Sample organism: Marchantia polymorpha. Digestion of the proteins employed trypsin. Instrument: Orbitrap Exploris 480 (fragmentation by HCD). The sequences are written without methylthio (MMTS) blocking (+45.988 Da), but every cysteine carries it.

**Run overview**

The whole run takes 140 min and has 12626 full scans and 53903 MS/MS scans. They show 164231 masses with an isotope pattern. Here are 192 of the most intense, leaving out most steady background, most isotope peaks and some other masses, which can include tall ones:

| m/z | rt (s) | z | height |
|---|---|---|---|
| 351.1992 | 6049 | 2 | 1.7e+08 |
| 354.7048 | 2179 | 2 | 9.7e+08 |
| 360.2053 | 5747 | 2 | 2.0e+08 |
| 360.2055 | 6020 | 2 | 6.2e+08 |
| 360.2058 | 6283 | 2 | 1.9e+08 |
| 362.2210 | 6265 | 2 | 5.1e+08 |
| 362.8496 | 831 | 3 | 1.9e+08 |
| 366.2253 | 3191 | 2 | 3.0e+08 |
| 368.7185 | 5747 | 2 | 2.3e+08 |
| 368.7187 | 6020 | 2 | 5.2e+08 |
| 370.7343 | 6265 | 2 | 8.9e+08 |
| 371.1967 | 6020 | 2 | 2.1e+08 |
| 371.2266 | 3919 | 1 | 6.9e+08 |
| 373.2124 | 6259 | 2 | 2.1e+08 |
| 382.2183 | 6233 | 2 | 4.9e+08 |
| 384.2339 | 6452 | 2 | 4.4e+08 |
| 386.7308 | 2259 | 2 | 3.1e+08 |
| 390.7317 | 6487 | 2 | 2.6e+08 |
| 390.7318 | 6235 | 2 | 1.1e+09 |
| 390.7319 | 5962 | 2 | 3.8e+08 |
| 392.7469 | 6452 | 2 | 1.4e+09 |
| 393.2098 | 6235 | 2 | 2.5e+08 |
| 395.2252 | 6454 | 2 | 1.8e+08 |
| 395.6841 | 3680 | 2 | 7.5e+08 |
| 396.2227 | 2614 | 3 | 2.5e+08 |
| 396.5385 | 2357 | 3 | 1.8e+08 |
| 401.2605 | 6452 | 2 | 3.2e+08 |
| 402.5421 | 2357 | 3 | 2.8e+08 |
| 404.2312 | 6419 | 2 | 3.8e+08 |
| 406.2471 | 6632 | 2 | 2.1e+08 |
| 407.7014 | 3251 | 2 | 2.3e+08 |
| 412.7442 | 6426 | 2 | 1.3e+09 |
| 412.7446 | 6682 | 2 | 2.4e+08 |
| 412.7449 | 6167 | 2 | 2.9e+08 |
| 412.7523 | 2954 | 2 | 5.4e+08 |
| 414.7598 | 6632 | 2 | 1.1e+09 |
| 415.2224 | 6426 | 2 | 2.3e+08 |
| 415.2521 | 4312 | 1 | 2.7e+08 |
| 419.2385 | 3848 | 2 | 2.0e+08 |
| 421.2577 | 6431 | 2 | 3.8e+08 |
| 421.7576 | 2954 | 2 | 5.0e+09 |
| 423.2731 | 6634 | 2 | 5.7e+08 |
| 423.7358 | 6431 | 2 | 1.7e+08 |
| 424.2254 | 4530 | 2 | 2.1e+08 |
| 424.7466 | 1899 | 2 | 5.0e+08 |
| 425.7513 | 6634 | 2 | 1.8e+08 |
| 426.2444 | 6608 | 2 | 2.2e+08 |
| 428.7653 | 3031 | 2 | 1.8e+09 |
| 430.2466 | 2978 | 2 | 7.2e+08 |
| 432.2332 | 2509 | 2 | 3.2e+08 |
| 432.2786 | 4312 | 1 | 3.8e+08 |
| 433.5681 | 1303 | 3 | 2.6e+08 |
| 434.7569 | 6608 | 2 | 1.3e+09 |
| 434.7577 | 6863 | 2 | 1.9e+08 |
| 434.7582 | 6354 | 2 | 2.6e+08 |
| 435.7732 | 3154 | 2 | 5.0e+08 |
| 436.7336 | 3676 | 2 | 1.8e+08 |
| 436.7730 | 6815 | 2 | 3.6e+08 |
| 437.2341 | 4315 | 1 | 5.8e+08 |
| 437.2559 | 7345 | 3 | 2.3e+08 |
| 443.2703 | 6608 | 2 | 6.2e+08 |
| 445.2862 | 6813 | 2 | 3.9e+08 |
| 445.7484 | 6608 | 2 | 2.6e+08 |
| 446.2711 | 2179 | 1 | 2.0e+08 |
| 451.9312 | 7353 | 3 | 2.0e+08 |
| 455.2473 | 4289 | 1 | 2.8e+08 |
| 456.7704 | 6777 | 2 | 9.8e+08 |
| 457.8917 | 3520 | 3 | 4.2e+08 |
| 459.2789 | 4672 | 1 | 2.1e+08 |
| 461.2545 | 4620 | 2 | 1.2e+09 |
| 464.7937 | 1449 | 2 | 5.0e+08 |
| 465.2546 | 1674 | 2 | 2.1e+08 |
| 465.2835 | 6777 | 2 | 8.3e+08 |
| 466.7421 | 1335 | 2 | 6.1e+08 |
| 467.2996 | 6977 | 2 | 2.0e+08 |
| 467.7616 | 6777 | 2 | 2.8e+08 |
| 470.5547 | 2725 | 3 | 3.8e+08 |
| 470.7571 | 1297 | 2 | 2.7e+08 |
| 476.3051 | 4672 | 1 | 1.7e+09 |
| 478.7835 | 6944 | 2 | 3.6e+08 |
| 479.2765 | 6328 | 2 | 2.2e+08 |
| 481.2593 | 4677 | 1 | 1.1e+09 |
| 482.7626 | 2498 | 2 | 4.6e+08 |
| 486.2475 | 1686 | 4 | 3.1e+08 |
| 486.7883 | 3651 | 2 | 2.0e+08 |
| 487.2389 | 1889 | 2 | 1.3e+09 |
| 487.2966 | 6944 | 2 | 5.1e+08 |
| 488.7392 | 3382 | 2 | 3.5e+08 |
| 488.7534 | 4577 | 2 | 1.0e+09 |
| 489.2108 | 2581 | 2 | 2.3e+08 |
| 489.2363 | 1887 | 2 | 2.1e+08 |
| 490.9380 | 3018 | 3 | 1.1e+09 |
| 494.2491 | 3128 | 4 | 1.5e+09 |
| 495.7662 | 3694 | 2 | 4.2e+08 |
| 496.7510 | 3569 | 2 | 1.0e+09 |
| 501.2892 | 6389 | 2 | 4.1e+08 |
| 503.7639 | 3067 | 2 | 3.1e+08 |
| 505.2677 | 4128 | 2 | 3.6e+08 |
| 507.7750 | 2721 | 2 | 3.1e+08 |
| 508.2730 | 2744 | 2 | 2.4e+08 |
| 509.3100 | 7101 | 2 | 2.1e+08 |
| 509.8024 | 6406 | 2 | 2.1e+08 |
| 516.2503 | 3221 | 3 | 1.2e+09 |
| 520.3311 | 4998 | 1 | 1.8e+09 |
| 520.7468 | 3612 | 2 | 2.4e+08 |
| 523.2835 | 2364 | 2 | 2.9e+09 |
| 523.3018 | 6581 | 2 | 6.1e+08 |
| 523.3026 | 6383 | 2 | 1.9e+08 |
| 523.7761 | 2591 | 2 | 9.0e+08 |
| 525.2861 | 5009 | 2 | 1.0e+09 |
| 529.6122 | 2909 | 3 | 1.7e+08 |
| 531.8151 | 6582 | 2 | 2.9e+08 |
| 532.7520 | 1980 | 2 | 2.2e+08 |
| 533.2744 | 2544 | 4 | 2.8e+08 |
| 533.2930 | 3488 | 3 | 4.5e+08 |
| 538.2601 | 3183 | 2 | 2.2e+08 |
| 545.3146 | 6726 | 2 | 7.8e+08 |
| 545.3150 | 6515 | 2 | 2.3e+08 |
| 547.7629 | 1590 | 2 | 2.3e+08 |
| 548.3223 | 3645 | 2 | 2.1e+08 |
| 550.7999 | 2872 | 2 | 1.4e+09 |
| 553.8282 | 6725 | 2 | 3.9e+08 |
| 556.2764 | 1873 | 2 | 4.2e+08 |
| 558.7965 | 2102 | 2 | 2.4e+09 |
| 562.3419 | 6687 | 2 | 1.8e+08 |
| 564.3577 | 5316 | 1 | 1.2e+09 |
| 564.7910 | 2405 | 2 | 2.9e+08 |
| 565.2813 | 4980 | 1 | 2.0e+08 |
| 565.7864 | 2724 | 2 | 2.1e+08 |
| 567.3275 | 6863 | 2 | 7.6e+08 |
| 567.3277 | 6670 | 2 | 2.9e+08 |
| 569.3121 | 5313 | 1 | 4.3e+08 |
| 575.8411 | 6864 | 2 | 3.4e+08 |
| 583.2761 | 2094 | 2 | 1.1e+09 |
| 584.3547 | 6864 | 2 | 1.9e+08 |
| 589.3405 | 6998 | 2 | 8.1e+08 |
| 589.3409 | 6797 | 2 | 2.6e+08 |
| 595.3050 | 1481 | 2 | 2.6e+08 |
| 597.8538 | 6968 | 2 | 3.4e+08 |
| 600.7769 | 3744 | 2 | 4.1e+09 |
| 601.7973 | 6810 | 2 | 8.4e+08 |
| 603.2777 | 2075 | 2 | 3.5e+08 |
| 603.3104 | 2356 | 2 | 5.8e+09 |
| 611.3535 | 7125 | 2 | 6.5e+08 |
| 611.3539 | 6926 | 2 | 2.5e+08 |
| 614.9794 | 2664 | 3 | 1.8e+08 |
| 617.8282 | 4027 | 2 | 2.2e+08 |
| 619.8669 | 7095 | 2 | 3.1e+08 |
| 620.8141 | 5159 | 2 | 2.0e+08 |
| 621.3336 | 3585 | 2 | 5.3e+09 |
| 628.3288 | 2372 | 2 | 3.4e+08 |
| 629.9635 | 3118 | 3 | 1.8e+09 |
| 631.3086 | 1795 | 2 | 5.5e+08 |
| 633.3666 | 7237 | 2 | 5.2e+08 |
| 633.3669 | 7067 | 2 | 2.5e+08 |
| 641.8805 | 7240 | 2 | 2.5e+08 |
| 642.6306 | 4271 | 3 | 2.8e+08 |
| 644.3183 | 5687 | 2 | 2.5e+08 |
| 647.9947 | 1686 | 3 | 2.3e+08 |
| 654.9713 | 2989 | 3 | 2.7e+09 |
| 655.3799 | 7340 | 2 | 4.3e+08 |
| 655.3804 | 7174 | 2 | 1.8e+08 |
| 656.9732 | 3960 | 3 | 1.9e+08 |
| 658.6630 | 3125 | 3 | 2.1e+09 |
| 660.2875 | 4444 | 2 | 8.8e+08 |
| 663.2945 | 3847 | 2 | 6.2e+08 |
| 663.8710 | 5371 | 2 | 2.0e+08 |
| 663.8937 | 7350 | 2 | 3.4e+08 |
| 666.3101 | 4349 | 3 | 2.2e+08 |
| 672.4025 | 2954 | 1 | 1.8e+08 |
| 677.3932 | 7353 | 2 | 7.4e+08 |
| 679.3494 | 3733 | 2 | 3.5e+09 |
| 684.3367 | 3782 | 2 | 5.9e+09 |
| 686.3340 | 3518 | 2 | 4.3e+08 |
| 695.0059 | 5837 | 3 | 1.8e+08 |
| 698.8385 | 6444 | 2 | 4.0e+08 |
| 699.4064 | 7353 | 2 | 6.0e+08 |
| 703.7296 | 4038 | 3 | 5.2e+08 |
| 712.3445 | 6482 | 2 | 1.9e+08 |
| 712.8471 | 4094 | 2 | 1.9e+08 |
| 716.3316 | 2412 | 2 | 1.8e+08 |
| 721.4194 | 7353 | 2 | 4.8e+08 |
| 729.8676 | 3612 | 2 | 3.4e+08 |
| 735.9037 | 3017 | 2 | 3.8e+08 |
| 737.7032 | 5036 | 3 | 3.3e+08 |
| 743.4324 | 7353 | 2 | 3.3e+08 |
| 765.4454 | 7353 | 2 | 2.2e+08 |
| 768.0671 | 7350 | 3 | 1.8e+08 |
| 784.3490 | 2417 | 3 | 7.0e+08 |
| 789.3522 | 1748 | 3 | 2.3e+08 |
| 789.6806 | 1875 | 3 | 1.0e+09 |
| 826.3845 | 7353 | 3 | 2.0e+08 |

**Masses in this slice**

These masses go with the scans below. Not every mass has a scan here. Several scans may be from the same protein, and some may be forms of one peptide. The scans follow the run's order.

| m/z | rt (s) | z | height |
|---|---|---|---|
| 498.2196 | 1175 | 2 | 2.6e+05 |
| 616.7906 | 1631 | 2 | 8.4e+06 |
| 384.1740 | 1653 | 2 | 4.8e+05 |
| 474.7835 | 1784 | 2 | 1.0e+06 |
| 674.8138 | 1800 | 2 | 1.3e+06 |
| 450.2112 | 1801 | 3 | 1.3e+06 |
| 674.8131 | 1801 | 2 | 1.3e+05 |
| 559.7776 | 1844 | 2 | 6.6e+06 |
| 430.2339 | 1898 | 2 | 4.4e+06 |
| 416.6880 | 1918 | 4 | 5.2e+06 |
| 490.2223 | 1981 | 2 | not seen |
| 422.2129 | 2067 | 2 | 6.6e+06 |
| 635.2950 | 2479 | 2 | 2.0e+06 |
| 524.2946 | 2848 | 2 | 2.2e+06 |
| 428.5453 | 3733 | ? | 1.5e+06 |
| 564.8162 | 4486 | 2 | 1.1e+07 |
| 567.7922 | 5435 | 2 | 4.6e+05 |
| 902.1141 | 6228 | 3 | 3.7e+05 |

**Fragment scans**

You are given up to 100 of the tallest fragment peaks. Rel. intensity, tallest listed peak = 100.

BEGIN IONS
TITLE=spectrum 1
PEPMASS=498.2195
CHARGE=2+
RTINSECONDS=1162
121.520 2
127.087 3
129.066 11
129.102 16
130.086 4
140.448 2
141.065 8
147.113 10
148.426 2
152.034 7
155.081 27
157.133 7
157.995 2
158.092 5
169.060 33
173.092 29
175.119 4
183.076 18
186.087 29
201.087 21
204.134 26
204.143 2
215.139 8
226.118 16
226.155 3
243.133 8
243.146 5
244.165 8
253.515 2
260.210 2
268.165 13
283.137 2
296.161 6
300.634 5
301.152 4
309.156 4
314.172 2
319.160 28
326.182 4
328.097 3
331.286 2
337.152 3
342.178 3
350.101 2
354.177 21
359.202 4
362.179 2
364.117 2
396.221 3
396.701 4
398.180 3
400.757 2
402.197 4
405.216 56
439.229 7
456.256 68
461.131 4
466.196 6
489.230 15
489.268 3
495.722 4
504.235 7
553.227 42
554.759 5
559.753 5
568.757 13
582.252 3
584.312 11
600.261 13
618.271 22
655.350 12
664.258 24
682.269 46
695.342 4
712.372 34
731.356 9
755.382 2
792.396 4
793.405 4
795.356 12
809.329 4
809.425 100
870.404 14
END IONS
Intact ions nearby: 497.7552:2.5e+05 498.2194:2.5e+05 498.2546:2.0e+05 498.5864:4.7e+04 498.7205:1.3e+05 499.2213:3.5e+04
Peak assignments: 147.113 is y1, 204.134 is y2, 319.160 is y3, 466.196 is y4, 553.227 is y5, 682.269 is y6, 795.356 is y7, 398.180 is y7^2, 201.087 is b2, 314.172 is b3, 129.102 is y1-H2O, 130.086 is y1-NH3, 301.152 is y3-H2O, 402.197 is y4-CH4SO, 489.230 is y5-CH4SO, 618.271 is y6-CH4SO, 664.258 is y6-H2O, 731.356 is y7-CH4SO, 183.076 is b2-H2O, 296.161 is b3-H2O, 173.092 is a2, 350.101 is int(SM[+15.9949]N[+0.9840]), 364.117 is int(ESM[+15.9949])
Match: EAIESM[+15.9949]N[+0.9840]GK
Confidence: confident
Also possible: none found
Source protein: RRM domain-containing protein (Mp_1g18780, A0AAF6ARN9)

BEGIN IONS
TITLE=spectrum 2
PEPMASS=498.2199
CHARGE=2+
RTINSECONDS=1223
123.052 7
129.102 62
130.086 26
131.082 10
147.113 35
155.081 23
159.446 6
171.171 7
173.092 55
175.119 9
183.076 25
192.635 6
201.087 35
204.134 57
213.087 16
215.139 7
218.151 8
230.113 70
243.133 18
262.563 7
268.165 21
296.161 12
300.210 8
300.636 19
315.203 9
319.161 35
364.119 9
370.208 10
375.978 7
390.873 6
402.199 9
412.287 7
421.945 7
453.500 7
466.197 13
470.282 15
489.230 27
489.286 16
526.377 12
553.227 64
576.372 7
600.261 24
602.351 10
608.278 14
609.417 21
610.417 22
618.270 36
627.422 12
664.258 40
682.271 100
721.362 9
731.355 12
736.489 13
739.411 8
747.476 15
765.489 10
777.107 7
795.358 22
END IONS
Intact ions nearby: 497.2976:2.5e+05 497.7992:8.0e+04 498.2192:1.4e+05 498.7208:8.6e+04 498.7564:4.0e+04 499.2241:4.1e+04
Same precursor as scan 1. Shared peaks include scan 1's b2, y1, y2, y3, y4, y5, y6 and y7.
Peak assignments: 147.113 is y1, 204.134 is y2, 319.161 is y3, 466.197 is y4, 553.227 is y5, 682.271 is y6, 795.358 is y7, 201.087 is b2, 129.102 is y1-H2O, 130.086 is y1-NH3, 402.199 is y4-CH4SO, 489.230 is y5-CH4SO, 618.270 is y6-CH4SO, 664.258 is y6-H2O, 731.355 is y7-CH4SO, 183.076 is b2-H2O, 296.161 is b3-H2O, 173.092 is a2, 215.139 is int(IE-CO), 243.133 is int(IE), 364.119 is int(ESM[+15.9949])
Match: EAIESM[+15.9949]N[+0.9840]GK
Confidence: confident
Also possible: none found
Source protein: RRM domain-containing protein (Mp_1g18780, A0AAF6ARN9)

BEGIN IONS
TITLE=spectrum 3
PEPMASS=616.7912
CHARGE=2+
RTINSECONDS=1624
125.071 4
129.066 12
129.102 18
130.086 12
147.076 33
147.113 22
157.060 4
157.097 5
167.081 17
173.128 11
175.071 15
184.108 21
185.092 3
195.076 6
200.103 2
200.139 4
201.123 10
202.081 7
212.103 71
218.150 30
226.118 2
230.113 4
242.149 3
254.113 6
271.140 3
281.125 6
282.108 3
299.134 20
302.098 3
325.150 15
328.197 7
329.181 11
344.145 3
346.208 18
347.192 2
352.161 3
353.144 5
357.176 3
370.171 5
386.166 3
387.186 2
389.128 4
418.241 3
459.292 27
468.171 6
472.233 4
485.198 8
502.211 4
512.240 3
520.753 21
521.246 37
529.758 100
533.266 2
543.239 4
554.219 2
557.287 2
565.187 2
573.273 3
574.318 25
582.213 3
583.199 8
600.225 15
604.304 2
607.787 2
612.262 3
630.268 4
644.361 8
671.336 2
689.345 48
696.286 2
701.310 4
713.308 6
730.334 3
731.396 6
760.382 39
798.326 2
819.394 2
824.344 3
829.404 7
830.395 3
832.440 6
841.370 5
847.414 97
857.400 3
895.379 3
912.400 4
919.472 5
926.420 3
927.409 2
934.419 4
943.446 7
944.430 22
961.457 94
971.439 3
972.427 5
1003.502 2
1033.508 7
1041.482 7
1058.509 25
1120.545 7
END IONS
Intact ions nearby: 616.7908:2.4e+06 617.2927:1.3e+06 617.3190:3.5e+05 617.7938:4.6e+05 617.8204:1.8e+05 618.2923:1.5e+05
Peak assignments: 147.113 is y1, 218.150 is y2, 346.208 is y3, 459.292 is y4, 574.318 is y5, 689.345 is y6, 760.382 is y7, 847.414 is y8, 961.457 is y9, 1058.509 is y10, 529.758 is y10^2, 573.273 is y11^2, 175.071 is b2, 386.166 is b4, 129.102 is y1-H2O, 130.086 is y1-NH3, 200.139 is y2-H2O, 201.123 is y2-NH3, 328.197 is y3-H2O, 329.181 is y3-NH3, 557.287 is y5-NH3, 671.336 is y6-H2O, 829.404 is y8-H2O, 830.395 is y8-NH3, 943.446 is y9-H2O, 944.430 is y9-NH3, 1041.482 is y10-NH3, 520.753 is y10-H2O^2, 521.246 is y10-NH3^2, 157.060 is b2-H2O, 254.113 is b3-H2O, 147.076 is a2, 607.787 is precursor-H2O^2, 157.097 is int(SP-CO), 167.081 is int(SP-H2O), 184.108 is int(PN-CO), 185.092 is int(SP), 200.103 is int(QA), 202.081 is int(NS), 212.103 is int(PN), 242.149 is int(LQ), 281.125 is int(SPN-H2O), 299.134 is int(SPN), 302.098 is int(ADD), 344.145 is int(DDL), 357.176 is int(DLQ), 370.171 is int(PNSA), 389.128 is int(SADD), 485.198 is int(PNSAD), 600.225 is int(PNSADD)
Match: SSPNSADDLQAK
Confidence: confident
Also possible: none found
Source protein: CP12 domain-containing protein (AXG93_3217s1500, A0A176VXM0)

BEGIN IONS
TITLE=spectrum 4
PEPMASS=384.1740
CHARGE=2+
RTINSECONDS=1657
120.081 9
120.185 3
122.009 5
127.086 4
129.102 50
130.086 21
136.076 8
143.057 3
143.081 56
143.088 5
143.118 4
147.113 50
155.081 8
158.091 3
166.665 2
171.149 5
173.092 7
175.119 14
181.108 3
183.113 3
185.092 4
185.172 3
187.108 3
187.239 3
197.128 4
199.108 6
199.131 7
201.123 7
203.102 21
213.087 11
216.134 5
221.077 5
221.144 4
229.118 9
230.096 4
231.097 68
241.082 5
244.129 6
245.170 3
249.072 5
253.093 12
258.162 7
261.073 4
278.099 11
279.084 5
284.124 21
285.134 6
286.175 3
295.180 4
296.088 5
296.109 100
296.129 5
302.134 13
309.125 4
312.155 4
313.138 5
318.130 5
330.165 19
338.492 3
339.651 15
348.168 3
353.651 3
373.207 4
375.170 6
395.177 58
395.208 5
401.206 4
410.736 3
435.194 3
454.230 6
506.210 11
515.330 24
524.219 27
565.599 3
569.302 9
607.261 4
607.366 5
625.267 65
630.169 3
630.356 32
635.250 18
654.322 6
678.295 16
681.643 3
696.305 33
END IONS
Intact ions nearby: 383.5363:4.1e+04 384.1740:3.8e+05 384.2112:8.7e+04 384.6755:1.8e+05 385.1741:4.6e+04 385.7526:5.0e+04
Peak assignments: 147.113 is y1, 296.109 is y2, 395.177 is y3, 524.219 is y4, 625.267 is y5, 313.138 is y5^2, 696.305 is y6, 143.081 is b2, 244.129 is b3, 129.102 is y1-H2O, 130.086 is y1-NH3, 278.099 is y2-H2O, 279.084 is y2-NH3, 506.210 is y4-H2O, 607.261 is y5-H2O, 678.295 is y6-H2O, 339.651 is y6-H2O^2, 454.230 is b5-H2O, 216.134 is a3, 375.170 is precursor-H2O^2, 155.081 is int(AT-H2O), 173.092 is int(AT), 201.123 is int(EV-CO), 203.102 is int(TE-CO), 213.087 is int(TE-H2O), 221.077 is int(VC-CO), 229.118 is int(EV), 231.097 is int(TE), 249.072 is int(VC), 284.124 is int(ATE-H2O), 302.134 is int(ATE), 312.155 is int(TEV-H2O), 330.165 is int(TEV)
Match: AATEVCK
Confidence: confident
Also possible: none found
Source protein: CP12 domain-containing protein (AXG93_3217s1500, A0A176VXM0)

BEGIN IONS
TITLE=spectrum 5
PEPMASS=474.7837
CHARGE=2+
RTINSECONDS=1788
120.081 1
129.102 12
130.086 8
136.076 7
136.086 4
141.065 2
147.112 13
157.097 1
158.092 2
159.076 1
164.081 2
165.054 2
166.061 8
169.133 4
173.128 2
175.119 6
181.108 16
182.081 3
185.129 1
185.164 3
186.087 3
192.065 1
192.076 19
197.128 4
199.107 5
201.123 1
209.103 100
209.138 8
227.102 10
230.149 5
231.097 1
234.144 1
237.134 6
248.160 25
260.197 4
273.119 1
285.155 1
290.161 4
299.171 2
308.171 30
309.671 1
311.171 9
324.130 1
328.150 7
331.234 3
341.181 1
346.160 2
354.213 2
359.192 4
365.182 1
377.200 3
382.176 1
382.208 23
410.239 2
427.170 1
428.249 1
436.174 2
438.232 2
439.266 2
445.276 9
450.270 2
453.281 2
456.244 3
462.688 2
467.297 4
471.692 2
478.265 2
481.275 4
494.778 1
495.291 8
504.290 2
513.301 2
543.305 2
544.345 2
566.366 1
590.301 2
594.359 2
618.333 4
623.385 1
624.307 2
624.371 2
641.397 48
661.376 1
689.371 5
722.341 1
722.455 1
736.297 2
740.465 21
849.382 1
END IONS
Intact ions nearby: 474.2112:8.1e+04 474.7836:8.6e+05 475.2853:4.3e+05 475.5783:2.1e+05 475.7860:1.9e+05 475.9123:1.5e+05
Peak assignments: 147.112 is y1, 260.197 is y2, 331.234 is y3, 445.276 is y4, 544.345 is y5, 641.397 is y6, 740.465 is y7, 439.266 is y8^2, 209.103 is b2, 308.171 is b3, 504.290 is b5, 618.333 is b6, 309.671 is b6^2, 689.371 is b7, 129.102 is y1-H2O, 130.086 is y1-NH3, 428.249 is y4-NH3, 624.371 is y6-NH3, 290.161 is b3-H2O, 181.108 is a2, 661.376 is a7, 158.092 is int(NA-CO), 169.133 is int(VP-CO), 185.129 is int(AL), 186.087 is int(NA), 197.128 is int(VP), 209.138 is int(HV-CO), 237.134 is int(HV), 285.155 is int(VNA), 299.171 is int(NAL), 311.171 is int(PVN), 382.208 is int(PVNA), 410.239 is int(VPVN), 495.291 is int(PVNAL)
Match: AHVPVNALK
Confidence: confident
Also possible: none found
Source protein: Uncharacterized protein (AXG93_4751s1080, A0A176VFI2)

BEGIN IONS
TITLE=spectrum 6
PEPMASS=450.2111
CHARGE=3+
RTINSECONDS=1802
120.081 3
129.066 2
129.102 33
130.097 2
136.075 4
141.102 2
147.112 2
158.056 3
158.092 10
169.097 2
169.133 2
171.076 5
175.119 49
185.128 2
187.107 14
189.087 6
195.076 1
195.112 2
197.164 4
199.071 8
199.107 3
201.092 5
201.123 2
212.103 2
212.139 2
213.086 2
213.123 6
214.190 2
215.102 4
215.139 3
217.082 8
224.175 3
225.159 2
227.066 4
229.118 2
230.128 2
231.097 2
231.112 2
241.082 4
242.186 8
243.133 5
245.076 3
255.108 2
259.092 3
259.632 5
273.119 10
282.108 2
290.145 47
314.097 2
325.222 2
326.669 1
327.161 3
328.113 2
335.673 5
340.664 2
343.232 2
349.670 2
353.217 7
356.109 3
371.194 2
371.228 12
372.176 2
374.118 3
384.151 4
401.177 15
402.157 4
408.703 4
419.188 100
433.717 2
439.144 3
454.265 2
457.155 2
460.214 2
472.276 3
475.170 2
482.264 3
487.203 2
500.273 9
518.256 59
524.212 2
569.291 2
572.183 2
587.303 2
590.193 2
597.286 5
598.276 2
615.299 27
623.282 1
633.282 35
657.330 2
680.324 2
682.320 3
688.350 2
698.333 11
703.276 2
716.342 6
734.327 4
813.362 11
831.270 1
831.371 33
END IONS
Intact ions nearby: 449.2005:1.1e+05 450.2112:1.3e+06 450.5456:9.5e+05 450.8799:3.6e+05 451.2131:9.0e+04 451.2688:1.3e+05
Peak assignments: 175.119 is y1, 290.145 is y2, 419.188 is y3, 518.256 is y4, 259.632 is y4^2, 633.282 is y5, 734.327 is y6, 242.186 is b2, 371.228 is b3, 500.273 is b4, 615.299 is b5, 716.342 is b6, 831.371 is b7, 158.092 is y1-NH3, 273.119 is y2-NH3, 401.177 is y3-H2O, 402.157 is y3-NH3, 201.092 is y3-H2O^2, 224.175 is b2-H2O, 225.159 is b2-NH3, 353.217 is b3-H2O, 482.264 is b4-H2O, 597.286 is b5-H2O, 598.276 is b5-NH3, 698.333 is b6-H2O, 349.670 is b6-H2O^2, 813.362 is b7-H2O, 214.190 is a2, 343.232 is a3, 472.276 is a4, 587.303 is a5, 688.350 is a6, 187.107 is int(DV-CO), 189.087 is int(DT-CO), 199.071 is int(DT-H2O), 201.123 is int(VE-CO), 215.102 is int(DV), 215.139 is int(LE-CO), 217.082 is int(DT), 227.066 is int(ED-H2O), 229.118 is int(VE), 231.097 is int(EE-CO), 241.082 is int(EE-H2O), 243.133 is int(LE), 245.076 is int(ED), 259.092 is int(EE), 356.109 is int(EED-H2O), 372.176 is int(LEE), 374.118 is int(EED), 475.170 is int(EEDT), 487.203 is int(LEED)
Match: KLEEDTDVEDR
Confidence: confident
Also possible: none found
Source protein: Uncharacterized protein (AXG93_4751s1080, A0A176VFI2)

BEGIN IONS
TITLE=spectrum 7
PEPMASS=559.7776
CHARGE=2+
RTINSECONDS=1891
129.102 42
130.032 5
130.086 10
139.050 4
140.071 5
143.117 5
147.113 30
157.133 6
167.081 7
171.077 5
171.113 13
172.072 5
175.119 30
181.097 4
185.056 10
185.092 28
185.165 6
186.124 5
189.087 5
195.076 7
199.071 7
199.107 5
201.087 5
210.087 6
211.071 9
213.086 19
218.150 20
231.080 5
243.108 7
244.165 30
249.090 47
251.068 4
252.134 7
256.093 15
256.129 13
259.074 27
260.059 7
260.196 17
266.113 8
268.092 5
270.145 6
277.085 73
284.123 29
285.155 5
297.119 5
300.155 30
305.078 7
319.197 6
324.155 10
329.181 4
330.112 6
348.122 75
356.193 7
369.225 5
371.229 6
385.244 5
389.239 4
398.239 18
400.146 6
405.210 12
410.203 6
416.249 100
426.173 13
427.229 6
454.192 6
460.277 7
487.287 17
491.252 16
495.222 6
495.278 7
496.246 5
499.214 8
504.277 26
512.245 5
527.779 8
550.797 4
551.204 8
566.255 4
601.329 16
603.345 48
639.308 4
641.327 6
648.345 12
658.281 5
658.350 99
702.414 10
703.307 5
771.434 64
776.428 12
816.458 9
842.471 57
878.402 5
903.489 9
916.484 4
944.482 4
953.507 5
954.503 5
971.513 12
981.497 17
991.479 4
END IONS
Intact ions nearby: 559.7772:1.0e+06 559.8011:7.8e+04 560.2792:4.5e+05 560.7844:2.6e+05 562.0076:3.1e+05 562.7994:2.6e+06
Peak assignments: none
Match: unidentified

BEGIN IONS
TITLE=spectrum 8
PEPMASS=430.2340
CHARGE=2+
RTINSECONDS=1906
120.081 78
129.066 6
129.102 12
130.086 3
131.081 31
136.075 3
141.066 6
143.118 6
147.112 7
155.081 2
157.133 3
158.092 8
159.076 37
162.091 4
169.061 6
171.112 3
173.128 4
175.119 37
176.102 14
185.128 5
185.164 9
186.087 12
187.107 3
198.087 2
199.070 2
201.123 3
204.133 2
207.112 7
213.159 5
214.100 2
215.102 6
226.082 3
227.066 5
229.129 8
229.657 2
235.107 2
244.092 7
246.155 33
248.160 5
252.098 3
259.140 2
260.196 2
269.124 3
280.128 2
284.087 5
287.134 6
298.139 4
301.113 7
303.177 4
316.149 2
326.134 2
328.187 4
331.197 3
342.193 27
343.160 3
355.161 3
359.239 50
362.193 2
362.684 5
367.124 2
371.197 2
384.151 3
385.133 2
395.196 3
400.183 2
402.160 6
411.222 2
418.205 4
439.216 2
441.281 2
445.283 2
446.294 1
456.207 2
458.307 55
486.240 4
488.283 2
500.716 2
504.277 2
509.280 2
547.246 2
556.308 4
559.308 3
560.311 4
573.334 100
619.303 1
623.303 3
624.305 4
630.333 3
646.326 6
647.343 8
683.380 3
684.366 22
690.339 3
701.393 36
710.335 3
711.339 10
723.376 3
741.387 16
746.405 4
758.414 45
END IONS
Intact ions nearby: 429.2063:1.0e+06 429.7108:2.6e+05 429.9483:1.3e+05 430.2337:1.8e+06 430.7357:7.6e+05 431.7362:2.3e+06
Peak assignments: 175.119 is y1, 246.155 is y2, 359.239 is y3, 458.307 is y4, 229.657 is y4^2, 573.334 is y5, 701.393 is y6, 758.414 is y7, 159.076 is b2, 287.134 is b3, 402.160 is b4, 158.092 is y1-NH3, 229.129 is y2-NH3, 441.281 is y4-NH3, 556.308 is y5-NH3, 683.380 is y6-H2O, 684.366 is y6-NH3, 342.193 is y6-H2O^2, 741.387 is y7-NH3, 371.197 is y7-NH3^2, 141.066 is b2-H2O, 269.124 is b3-H2O, 384.151 is b4-H2O, 385.133 is b4-NH3, 131.081 is a2, 259.140 is a3, 157.133 is int(LA-CO), 185.128 is int(LA), 185.164 is int(VL-CO), 186.087 is int(GQ), 187.107 is int(DV-CO), 213.159 is int(VL), 215.102 is int(DV), 244.092 is int(QD), 301.113 is int(GQD), 328.187 is int(DVL), 343.160 is int(QDV), 400.183 is int(GQDV)
Match: TGQDVLAR
Confidence: confident
Also possible: none found
Source protein: Uncharacterized protein (AXG93_4751s1080, A0A176VFI2)

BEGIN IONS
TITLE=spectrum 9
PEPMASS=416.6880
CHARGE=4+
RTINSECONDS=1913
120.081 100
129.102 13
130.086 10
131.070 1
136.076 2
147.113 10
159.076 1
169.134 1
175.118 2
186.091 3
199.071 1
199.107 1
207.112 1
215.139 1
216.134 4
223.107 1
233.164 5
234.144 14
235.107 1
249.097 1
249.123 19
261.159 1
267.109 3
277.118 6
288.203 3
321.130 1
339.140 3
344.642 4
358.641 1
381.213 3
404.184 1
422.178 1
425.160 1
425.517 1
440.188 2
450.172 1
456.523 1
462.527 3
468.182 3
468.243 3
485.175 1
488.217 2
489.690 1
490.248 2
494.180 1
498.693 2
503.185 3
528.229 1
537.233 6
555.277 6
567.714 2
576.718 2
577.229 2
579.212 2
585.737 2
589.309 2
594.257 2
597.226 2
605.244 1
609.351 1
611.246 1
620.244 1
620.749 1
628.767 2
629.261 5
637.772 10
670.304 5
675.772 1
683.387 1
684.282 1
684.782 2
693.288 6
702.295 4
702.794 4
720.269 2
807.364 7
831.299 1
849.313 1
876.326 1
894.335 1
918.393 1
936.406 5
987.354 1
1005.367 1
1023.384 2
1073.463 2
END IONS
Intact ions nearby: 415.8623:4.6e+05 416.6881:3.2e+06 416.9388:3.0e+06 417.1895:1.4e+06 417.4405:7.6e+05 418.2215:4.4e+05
Peak assignments: 147.113 is y1, 234.144 is y2, 381.213 is y3, 468.243 is y4, 555.277 is y5, 670.304 is y6, 807.364 is y7, 404.184 is y7^2, 936.406 is y8, 1073.463 is y9, 537.233 is y9^2, 594.257 is y10^2, 637.772 is y11^2, 425.517 is y11^3, 702.295 is y12^2, 261.159 is b2, 129.102 is y1-H2O, 130.086 is y1-NH3, 216.134 is y2-H2O, 918.393 is y8-H2O, 528.229 is y9-H2O^2, 628.767 is y11-H2O^2, 629.261 is y11-NH3^2, 693.288 is y12-H2O^2, 233.164 is a2, 207.112 is int(SF-CO), 235.107 is int(SF), 249.097 is int(HE-H2O), 249.123 is int(FE-CO), 267.109 is int(HE), 277.118 is int(FE), 321.130 is int(SNH-H2O), 339.140 is int(SNH), 468.182 is int(ESNH), 120.081 is immonium F, 702.794 is y12^2+i
Match: IFESNHEHDSSFSK
Confidence: confident
Also possible: none found
Source protein: Uncharacterized protein (AXG93_4751s1080, A0A176VFI2)

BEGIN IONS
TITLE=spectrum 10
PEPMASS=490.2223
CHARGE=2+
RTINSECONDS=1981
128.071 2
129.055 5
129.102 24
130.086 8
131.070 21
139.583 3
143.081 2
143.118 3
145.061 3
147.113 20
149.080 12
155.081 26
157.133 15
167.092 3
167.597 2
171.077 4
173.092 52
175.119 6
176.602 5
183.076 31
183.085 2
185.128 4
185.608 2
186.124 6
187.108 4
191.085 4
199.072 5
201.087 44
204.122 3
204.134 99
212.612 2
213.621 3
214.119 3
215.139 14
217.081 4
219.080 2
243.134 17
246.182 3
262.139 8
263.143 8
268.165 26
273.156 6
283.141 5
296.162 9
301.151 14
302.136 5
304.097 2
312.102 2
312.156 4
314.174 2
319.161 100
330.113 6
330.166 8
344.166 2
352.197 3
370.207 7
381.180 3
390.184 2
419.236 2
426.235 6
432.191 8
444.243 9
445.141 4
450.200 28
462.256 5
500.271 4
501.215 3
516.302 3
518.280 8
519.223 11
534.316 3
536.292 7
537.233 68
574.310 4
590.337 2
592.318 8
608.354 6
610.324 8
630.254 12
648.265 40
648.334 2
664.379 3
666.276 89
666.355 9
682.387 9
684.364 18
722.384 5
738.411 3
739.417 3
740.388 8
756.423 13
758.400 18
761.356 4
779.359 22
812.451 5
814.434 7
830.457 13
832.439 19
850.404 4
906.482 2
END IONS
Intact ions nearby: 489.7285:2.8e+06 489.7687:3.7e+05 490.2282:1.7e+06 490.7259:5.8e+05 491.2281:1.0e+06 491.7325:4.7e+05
Relative to scan 1, this peptide measures about 15.99 Da lighter. Shared peaks include scan 1's b2, b3, y1, y2 and y3. Moved by the same mass, divided by the ion's charge: scan 1's y4 to 450.200, y5 to 537.233, y6 to 666.276, y7 to 779.359, y7^2 to 390.184.
Peak assignments: 147.113 is y1, 204.134 is y2, 319.161 is y3, 450.200 is y4, 537.233 is y5, 666.276 is y6, 779.359 is y7, 390.184 is y7^2, 850.404 is y8, 201.087 is b2, 314.174 is b3, 129.102 is y1-H2O, 130.086 is y1-NH3, 186.124 is y2-H2O, 187.108 is y2-NH3, 301.151 is y3-H2O, 302.136 is y3-NH3, 432.191 is y4-H2O, 519.223 is y5-H2O, 648.265 is y6-H2O, 761.356 is y7-H2O, 381.180 is y7-H2O^2, 183.076 is b2-H2O, 296.162 is b3-H2O, 173.092 is a2, 157.133 is int(AI-CO), 185.128 is int(AI), 191.085 is int(SM-CO), 199.072 is int(ES-H2O), 215.139 is int(IE-CO), 217.081 is int(ES), 219.080 is int(SM), 243.134 is int(IE), 304.097 is int(MN[+0.9840]G), 312.156 is int(IES-H2O), 330.166 is int(IES)
Match: EAIESMN[+0.9840]GK
Confidence: confident
Also possible: none found
Source protein: RRM domain-containing protein (Mp_1g18780, A0AAF6ARN9)

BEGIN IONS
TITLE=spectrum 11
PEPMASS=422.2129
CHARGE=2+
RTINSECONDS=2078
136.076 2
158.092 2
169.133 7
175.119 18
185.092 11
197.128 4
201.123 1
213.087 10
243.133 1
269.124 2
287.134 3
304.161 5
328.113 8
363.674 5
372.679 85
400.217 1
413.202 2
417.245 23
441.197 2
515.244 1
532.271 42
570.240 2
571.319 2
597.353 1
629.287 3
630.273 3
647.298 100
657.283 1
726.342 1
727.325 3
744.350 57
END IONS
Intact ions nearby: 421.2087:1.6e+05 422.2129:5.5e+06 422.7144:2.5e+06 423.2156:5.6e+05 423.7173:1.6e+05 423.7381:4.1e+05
Peak assignments: 175.119 is y1, 304.161 is y2, 417.245 is y3, 532.271 is y4, 647.298 is y5, 744.350 is y6, 372.679 is y6^2, 197.128 is b2, 158.092 is y1-NH3, 287.134 is y2-NH3, 400.217 is y3-NH3, 515.244 is y4-NH3, 629.287 is y5-H2O, 630.273 is y5-NH3, 726.342 is y6-H2O, 727.325 is y6-NH3, 363.674 is y6-H2O^2, 169.133 is a2, 185.092 is int(PD-CO), 213.087 is int(PD), 243.133 is int(LE), 328.113 is int(PDD), 441.197 is int(PDDL), 570.240 is int(PDDLE)
Match: VPDDLER
Confidence: confident
Also possible: none found
Source protein: Uncharacterized protein (AXG93_4751s1080, A0A176VFI2)

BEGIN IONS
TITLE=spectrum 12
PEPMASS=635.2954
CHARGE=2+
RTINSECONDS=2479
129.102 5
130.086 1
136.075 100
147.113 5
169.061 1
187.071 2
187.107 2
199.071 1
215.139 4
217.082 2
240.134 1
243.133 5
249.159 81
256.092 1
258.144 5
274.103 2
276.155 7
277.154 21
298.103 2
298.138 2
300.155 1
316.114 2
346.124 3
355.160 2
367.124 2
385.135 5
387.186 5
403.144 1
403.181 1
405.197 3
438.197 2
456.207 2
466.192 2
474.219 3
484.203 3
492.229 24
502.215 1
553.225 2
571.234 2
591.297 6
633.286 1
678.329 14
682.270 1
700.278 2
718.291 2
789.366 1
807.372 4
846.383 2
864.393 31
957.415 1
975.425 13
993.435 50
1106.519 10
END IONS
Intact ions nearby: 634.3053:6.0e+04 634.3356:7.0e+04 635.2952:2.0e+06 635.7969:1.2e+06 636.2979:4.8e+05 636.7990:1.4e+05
Peak assignments: 147.113 is y1, 276.155 is y2, 405.197 is y3, 492.229 is y4, 591.297 is y5, 678.329 is y6, 807.372 is y7, 864.393 is y8, 993.435 is y9, 1106.519 is y10, 277.154 is b2, 129.102 is y1-H2O, 130.086 is y1-NH3, 258.144 is y2-H2O, 387.186 is y3-H2O, 474.219 is y4-H2O, 789.366 is y7-H2O, 846.383 is y8-H2O, 975.425 is y9-H2O, 249.159 is a2, 169.061 is int(EG-H2O), 187.071 is int(EG), 187.107 is int(SV), 199.071 is int(ES-H2O), 215.139 is int(LE-CO), 217.082 is int(ES), 243.133 is int(LE), 256.092 is int(GES-H2O), 274.103 is int(GES), 298.103 is int(EGE-H2O), 300.155 is int(LEG), 316.114 is int(EGE), 346.124 is int(SEE), 403.144 is int(EGES), 403.181 is int(ESVS), 136.075 is immonium Y
Match: YLEGESVSEEK
Confidence: confident
Also possible: none found
Source protein: Uncharacterized protein (AXG93_4751s1080, A0A176VFI2)

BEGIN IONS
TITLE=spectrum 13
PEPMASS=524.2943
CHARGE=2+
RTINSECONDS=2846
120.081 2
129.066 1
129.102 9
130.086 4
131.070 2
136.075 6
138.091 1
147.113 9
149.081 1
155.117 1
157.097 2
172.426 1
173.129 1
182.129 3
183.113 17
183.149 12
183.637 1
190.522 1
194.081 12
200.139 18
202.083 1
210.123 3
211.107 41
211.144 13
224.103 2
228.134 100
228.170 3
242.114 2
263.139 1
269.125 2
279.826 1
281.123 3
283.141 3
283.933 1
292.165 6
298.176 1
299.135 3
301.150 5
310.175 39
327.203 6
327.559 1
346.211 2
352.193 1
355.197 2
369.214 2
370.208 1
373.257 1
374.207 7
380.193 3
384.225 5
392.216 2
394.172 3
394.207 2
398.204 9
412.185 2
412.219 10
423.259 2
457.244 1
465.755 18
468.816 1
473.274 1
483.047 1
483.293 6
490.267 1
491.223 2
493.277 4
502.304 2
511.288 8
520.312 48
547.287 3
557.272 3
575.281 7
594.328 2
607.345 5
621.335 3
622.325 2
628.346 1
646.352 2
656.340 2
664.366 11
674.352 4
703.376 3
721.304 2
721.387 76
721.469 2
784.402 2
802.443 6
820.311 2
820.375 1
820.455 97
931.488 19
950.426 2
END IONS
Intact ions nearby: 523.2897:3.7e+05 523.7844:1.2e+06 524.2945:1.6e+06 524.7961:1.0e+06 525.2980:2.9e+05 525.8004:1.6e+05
Peak assignments: 147.113 is y1, 310.175 is y2, 423.259 is y3, 520.312 is y4, 607.345 is y5, 664.366 is y6, 721.387 is y7, 820.455 is y8, 228.134 is b2, 327.203 is b3, 384.225 is b4, 129.102 is y1-H2O, 130.086 is y1-NH3, 292.165 is y2-H2O, 502.304 is y4-H2O, 646.352 is y6-H2O, 703.376 is y7-H2O, 352.193 is y7-H2O^2, 802.443 is y8-H2O, 931.488 is y9-NH3, 465.755 is y9-H2O^2, 210.123 is b2-H2O, 211.107 is b2-NH3, 200.139 is a2, 157.097 is int(VG), 183.149 is int(PI-CO), 202.083 is int(GGS), 211.144 is int(PI), 224.103 is int(GSP-H2O), 242.114 is int(GSP), 298.176 is int(SPI), 299.135 is int(GGSP), 301.150 is int(VGGS), 355.197 is int(GSPI), 374.207 is int(PIY), 136.075 is immonium Y
Match: VQVGGSPIYK
Confidence: confident
Also possible: none found
Source protein: non-specific serine/threonine protein kinase (AXG93_4697s1000, A0A176VNG9)

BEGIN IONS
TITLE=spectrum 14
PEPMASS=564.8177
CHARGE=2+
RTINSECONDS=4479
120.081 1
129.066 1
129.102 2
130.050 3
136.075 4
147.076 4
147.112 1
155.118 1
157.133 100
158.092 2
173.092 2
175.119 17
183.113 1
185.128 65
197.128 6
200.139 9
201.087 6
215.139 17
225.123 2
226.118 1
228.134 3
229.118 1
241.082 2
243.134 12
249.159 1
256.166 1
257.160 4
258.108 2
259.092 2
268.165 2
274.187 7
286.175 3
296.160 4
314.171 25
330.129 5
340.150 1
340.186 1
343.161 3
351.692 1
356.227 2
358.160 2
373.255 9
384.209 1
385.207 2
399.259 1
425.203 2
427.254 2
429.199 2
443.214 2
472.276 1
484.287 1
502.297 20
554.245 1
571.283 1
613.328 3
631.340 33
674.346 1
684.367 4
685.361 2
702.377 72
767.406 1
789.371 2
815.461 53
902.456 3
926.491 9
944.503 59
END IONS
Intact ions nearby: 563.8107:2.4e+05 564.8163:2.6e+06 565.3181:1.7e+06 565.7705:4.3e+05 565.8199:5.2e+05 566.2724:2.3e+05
Peak assignments: 175.119 is y1, 274.187 is y2, 373.255 is y3, 502.297 is y4, 631.340 is y5, 702.377 is y6, 351.692 is y6^2, 815.461 is y7, 944.503 is y8, 185.128 is b2, 314.171 is b3, 427.254 is b4, 158.092 is y1-NH3, 257.160 is y2-NH3, 356.227 is y3-NH3, 484.287 is y4-H2O, 613.328 is y5-H2O, 684.367 is y6-H2O, 926.491 is y8-H2O, 296.160 is b3-H2O, 157.133 is a2, 286.175 is a3, 399.259 is a4, 173.092 is int(AE-CO), 201.087 is int(AE), 215.139 is int(LE-CO), 225.123 is int(LE-H2O), 229.118 is int(EV), 241.082 is int(EE-H2O), 243.134 is int(LE), 259.092 is int(EE), 330.129 is int(AEE), 340.150 is int(EEV-H2O), 358.160 is int(EEV), 429.199 is int(AEEV), 443.214 is int(ELAE)
Match: ALELAEEVVR
Confidence: confident
Also possible: none found
Source protein: Uncharacterized protein (AXG93_4751s1080, A0A176VFI2)

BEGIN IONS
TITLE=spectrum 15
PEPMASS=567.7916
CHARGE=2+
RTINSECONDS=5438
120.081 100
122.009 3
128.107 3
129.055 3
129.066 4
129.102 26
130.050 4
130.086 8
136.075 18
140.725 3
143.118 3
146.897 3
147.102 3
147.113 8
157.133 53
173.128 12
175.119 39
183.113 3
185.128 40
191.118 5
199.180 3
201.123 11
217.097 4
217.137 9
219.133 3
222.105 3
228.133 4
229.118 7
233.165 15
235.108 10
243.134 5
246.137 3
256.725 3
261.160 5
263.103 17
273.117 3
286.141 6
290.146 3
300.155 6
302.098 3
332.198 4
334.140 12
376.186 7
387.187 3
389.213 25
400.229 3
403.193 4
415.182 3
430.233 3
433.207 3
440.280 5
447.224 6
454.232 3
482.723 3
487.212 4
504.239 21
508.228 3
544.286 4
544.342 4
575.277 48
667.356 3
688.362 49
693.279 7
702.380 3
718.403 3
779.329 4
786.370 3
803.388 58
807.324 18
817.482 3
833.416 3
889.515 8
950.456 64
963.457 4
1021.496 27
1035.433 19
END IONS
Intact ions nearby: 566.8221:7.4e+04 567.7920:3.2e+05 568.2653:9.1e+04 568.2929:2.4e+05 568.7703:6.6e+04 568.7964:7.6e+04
Peak assignments: 175.119 is y1, 290.146 is y2, 389.213 is y3, 504.239 is y4, 575.277 is y5, 688.362 is y6, 803.388 is y7, 950.456 is y8, 1021.496 is y9, 185.128 is b2, 332.198 is b3, 447.224 is b4, 273.117 is y2-NH3, 487.212 is y4-NH3, 157.133 is a2, 201.123 is int(DL-CO), 229.118 is int(DL), 235.108 is int(FD-CO), 263.103 is int(FD), 286.141 is int(ADV), 300.155 is int(DLA), 334.140 is int(AFD), 376.186 is int(FDL), 415.182 is int(DLAD), 120.081 is immonium F
Match: LAFDLADVDR
Confidence: confident
Also possible: none found
Source protein: EF-hand domain-containing protein (AXG93_4363s1070, A0A176W2J9)

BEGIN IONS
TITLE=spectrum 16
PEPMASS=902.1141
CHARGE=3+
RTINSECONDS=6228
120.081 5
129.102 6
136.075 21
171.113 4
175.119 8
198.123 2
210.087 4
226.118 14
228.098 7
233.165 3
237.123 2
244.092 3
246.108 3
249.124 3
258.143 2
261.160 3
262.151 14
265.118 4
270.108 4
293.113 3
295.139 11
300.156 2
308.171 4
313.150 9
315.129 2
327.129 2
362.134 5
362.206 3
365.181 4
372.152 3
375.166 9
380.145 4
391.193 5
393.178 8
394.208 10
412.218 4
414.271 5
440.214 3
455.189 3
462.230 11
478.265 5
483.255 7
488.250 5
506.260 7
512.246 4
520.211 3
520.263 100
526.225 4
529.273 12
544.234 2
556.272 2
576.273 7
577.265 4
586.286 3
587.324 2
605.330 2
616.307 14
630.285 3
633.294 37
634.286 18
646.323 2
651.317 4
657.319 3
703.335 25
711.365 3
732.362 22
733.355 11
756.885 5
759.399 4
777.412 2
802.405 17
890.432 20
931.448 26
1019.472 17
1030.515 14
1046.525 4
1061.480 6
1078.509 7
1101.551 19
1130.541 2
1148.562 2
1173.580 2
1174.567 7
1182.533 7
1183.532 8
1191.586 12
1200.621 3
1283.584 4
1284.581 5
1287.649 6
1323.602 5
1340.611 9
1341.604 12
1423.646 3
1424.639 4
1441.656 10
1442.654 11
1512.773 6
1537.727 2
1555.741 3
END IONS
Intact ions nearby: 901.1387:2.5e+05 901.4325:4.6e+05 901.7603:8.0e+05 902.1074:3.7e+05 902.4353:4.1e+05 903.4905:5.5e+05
Peak assignments: 175.119 is y1, 529.273 is y5, 616.307 is y6, 703.335 is y7, 802.405 is y8, 931.448 is y9, 1030.515 is y10, 1101.551 is y11, 1200.621 is y12, 1287.649 is y13, 1512.773 is y15, 756.885 is y15^2, 380.145 is b3, 1078.509 is b10, 1191.586 is b11, 512.246 is y5-NH3, 362.134 is b3-H2O, 1061.480 is b10-NH3, 1173.580 is b11-H2O, 1174.567 is b11-NH3, 226.118 is int(PGA), 258.143 is int(SGL), 295.139 is int(PQS-H2O), 300.156 is int(AVE), 313.150 is int(PQS), 412.218 is int(PQSV), 483.255 is int(PQSVA), 136.075 is immonium Y
Match: YSEVLDNSGLIPQSVAVEVSSPGAER picked at isotope +1
Confidence: fairly confident
Also possible: none found
Source protein: Uncharacterized protein (AXG93_4751s1080, A0A176VFI2)

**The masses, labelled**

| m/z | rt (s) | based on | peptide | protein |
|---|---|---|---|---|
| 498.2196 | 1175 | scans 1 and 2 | EAIESM[+15.9949]N[+0.9840]GK | RRM domain-containing protein (A0AAF6ARN9) |
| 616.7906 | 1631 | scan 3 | SSPNSADDLQAK | CP12 domain-containing protein (A0A176VXM0) |
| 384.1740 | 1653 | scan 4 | AATEVCK | CP12 domain-containing protein (A0A176VXM0) |
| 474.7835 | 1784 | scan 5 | AHVPVNALK | Uncharacterized protein (A0A176VFI2) |
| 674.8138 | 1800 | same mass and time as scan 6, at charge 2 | KLEEDTDVEDR | Uncharacterized protein (A0A176VFI2) |
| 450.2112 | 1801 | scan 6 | KLEEDTDVEDR | Uncharacterized protein (A0A176VFI2) |
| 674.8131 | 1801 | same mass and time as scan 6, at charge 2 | KLEEDTDVEDR | Uncharacterized protein (A0A176VFI2) |
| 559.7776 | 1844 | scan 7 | unassigned | - |
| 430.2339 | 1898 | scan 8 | TGQDVLAR | Uncharacterized protein (A0A176VFI2) |
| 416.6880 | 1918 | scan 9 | IFESNHEHDSSFSK | Uncharacterized protein (A0A176VFI2) |
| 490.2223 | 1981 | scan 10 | EAIESMN[+0.9840]GK | RRM domain-containing protein (A0AAF6ARN9) |
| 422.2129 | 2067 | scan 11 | VPDDLER | Uncharacterized protein (A0A176VFI2) |
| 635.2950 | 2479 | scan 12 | YLEGESVSEEK | Uncharacterized protein (A0A176VFI2) |
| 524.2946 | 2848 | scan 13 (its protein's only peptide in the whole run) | VQVGGSPIYK | non-specific serine/threonine protein kinase (A0A176VNG9) (rests on one peptide) |
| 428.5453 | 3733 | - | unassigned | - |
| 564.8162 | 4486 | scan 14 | ALELAEEVVR | Uncharacterized protein (A0A176VFI2) |
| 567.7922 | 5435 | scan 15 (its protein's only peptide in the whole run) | LAFDLADVDR | EF-hand domain-containing protein (A0A176W2J9) (rests on one peptide) |
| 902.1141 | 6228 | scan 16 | YSEVLDNSGLIPQSVAVEVSSPGAER picked at isotope +1 | Uncharacterized protein (A0A176VFI2) |

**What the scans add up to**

- Scans 3 and 4: 2 peptides of CP12 domain-containing protein (AXG93_3217s1500, A0A176VXM0). These scans cover residues 106-117 and 124-130 of its 182 residues.
- Scans 5, 6, 8, 9, 11, 12, 14 and 16: 8 peptides of Uncharacterized protein (AXG93_4751s1080, A0A176VFI2). These scans cover residues 346-353, 538-548, 564-577, 683-692, 737-762, 766-772, 782-792 and 837-845 of its 853 residues.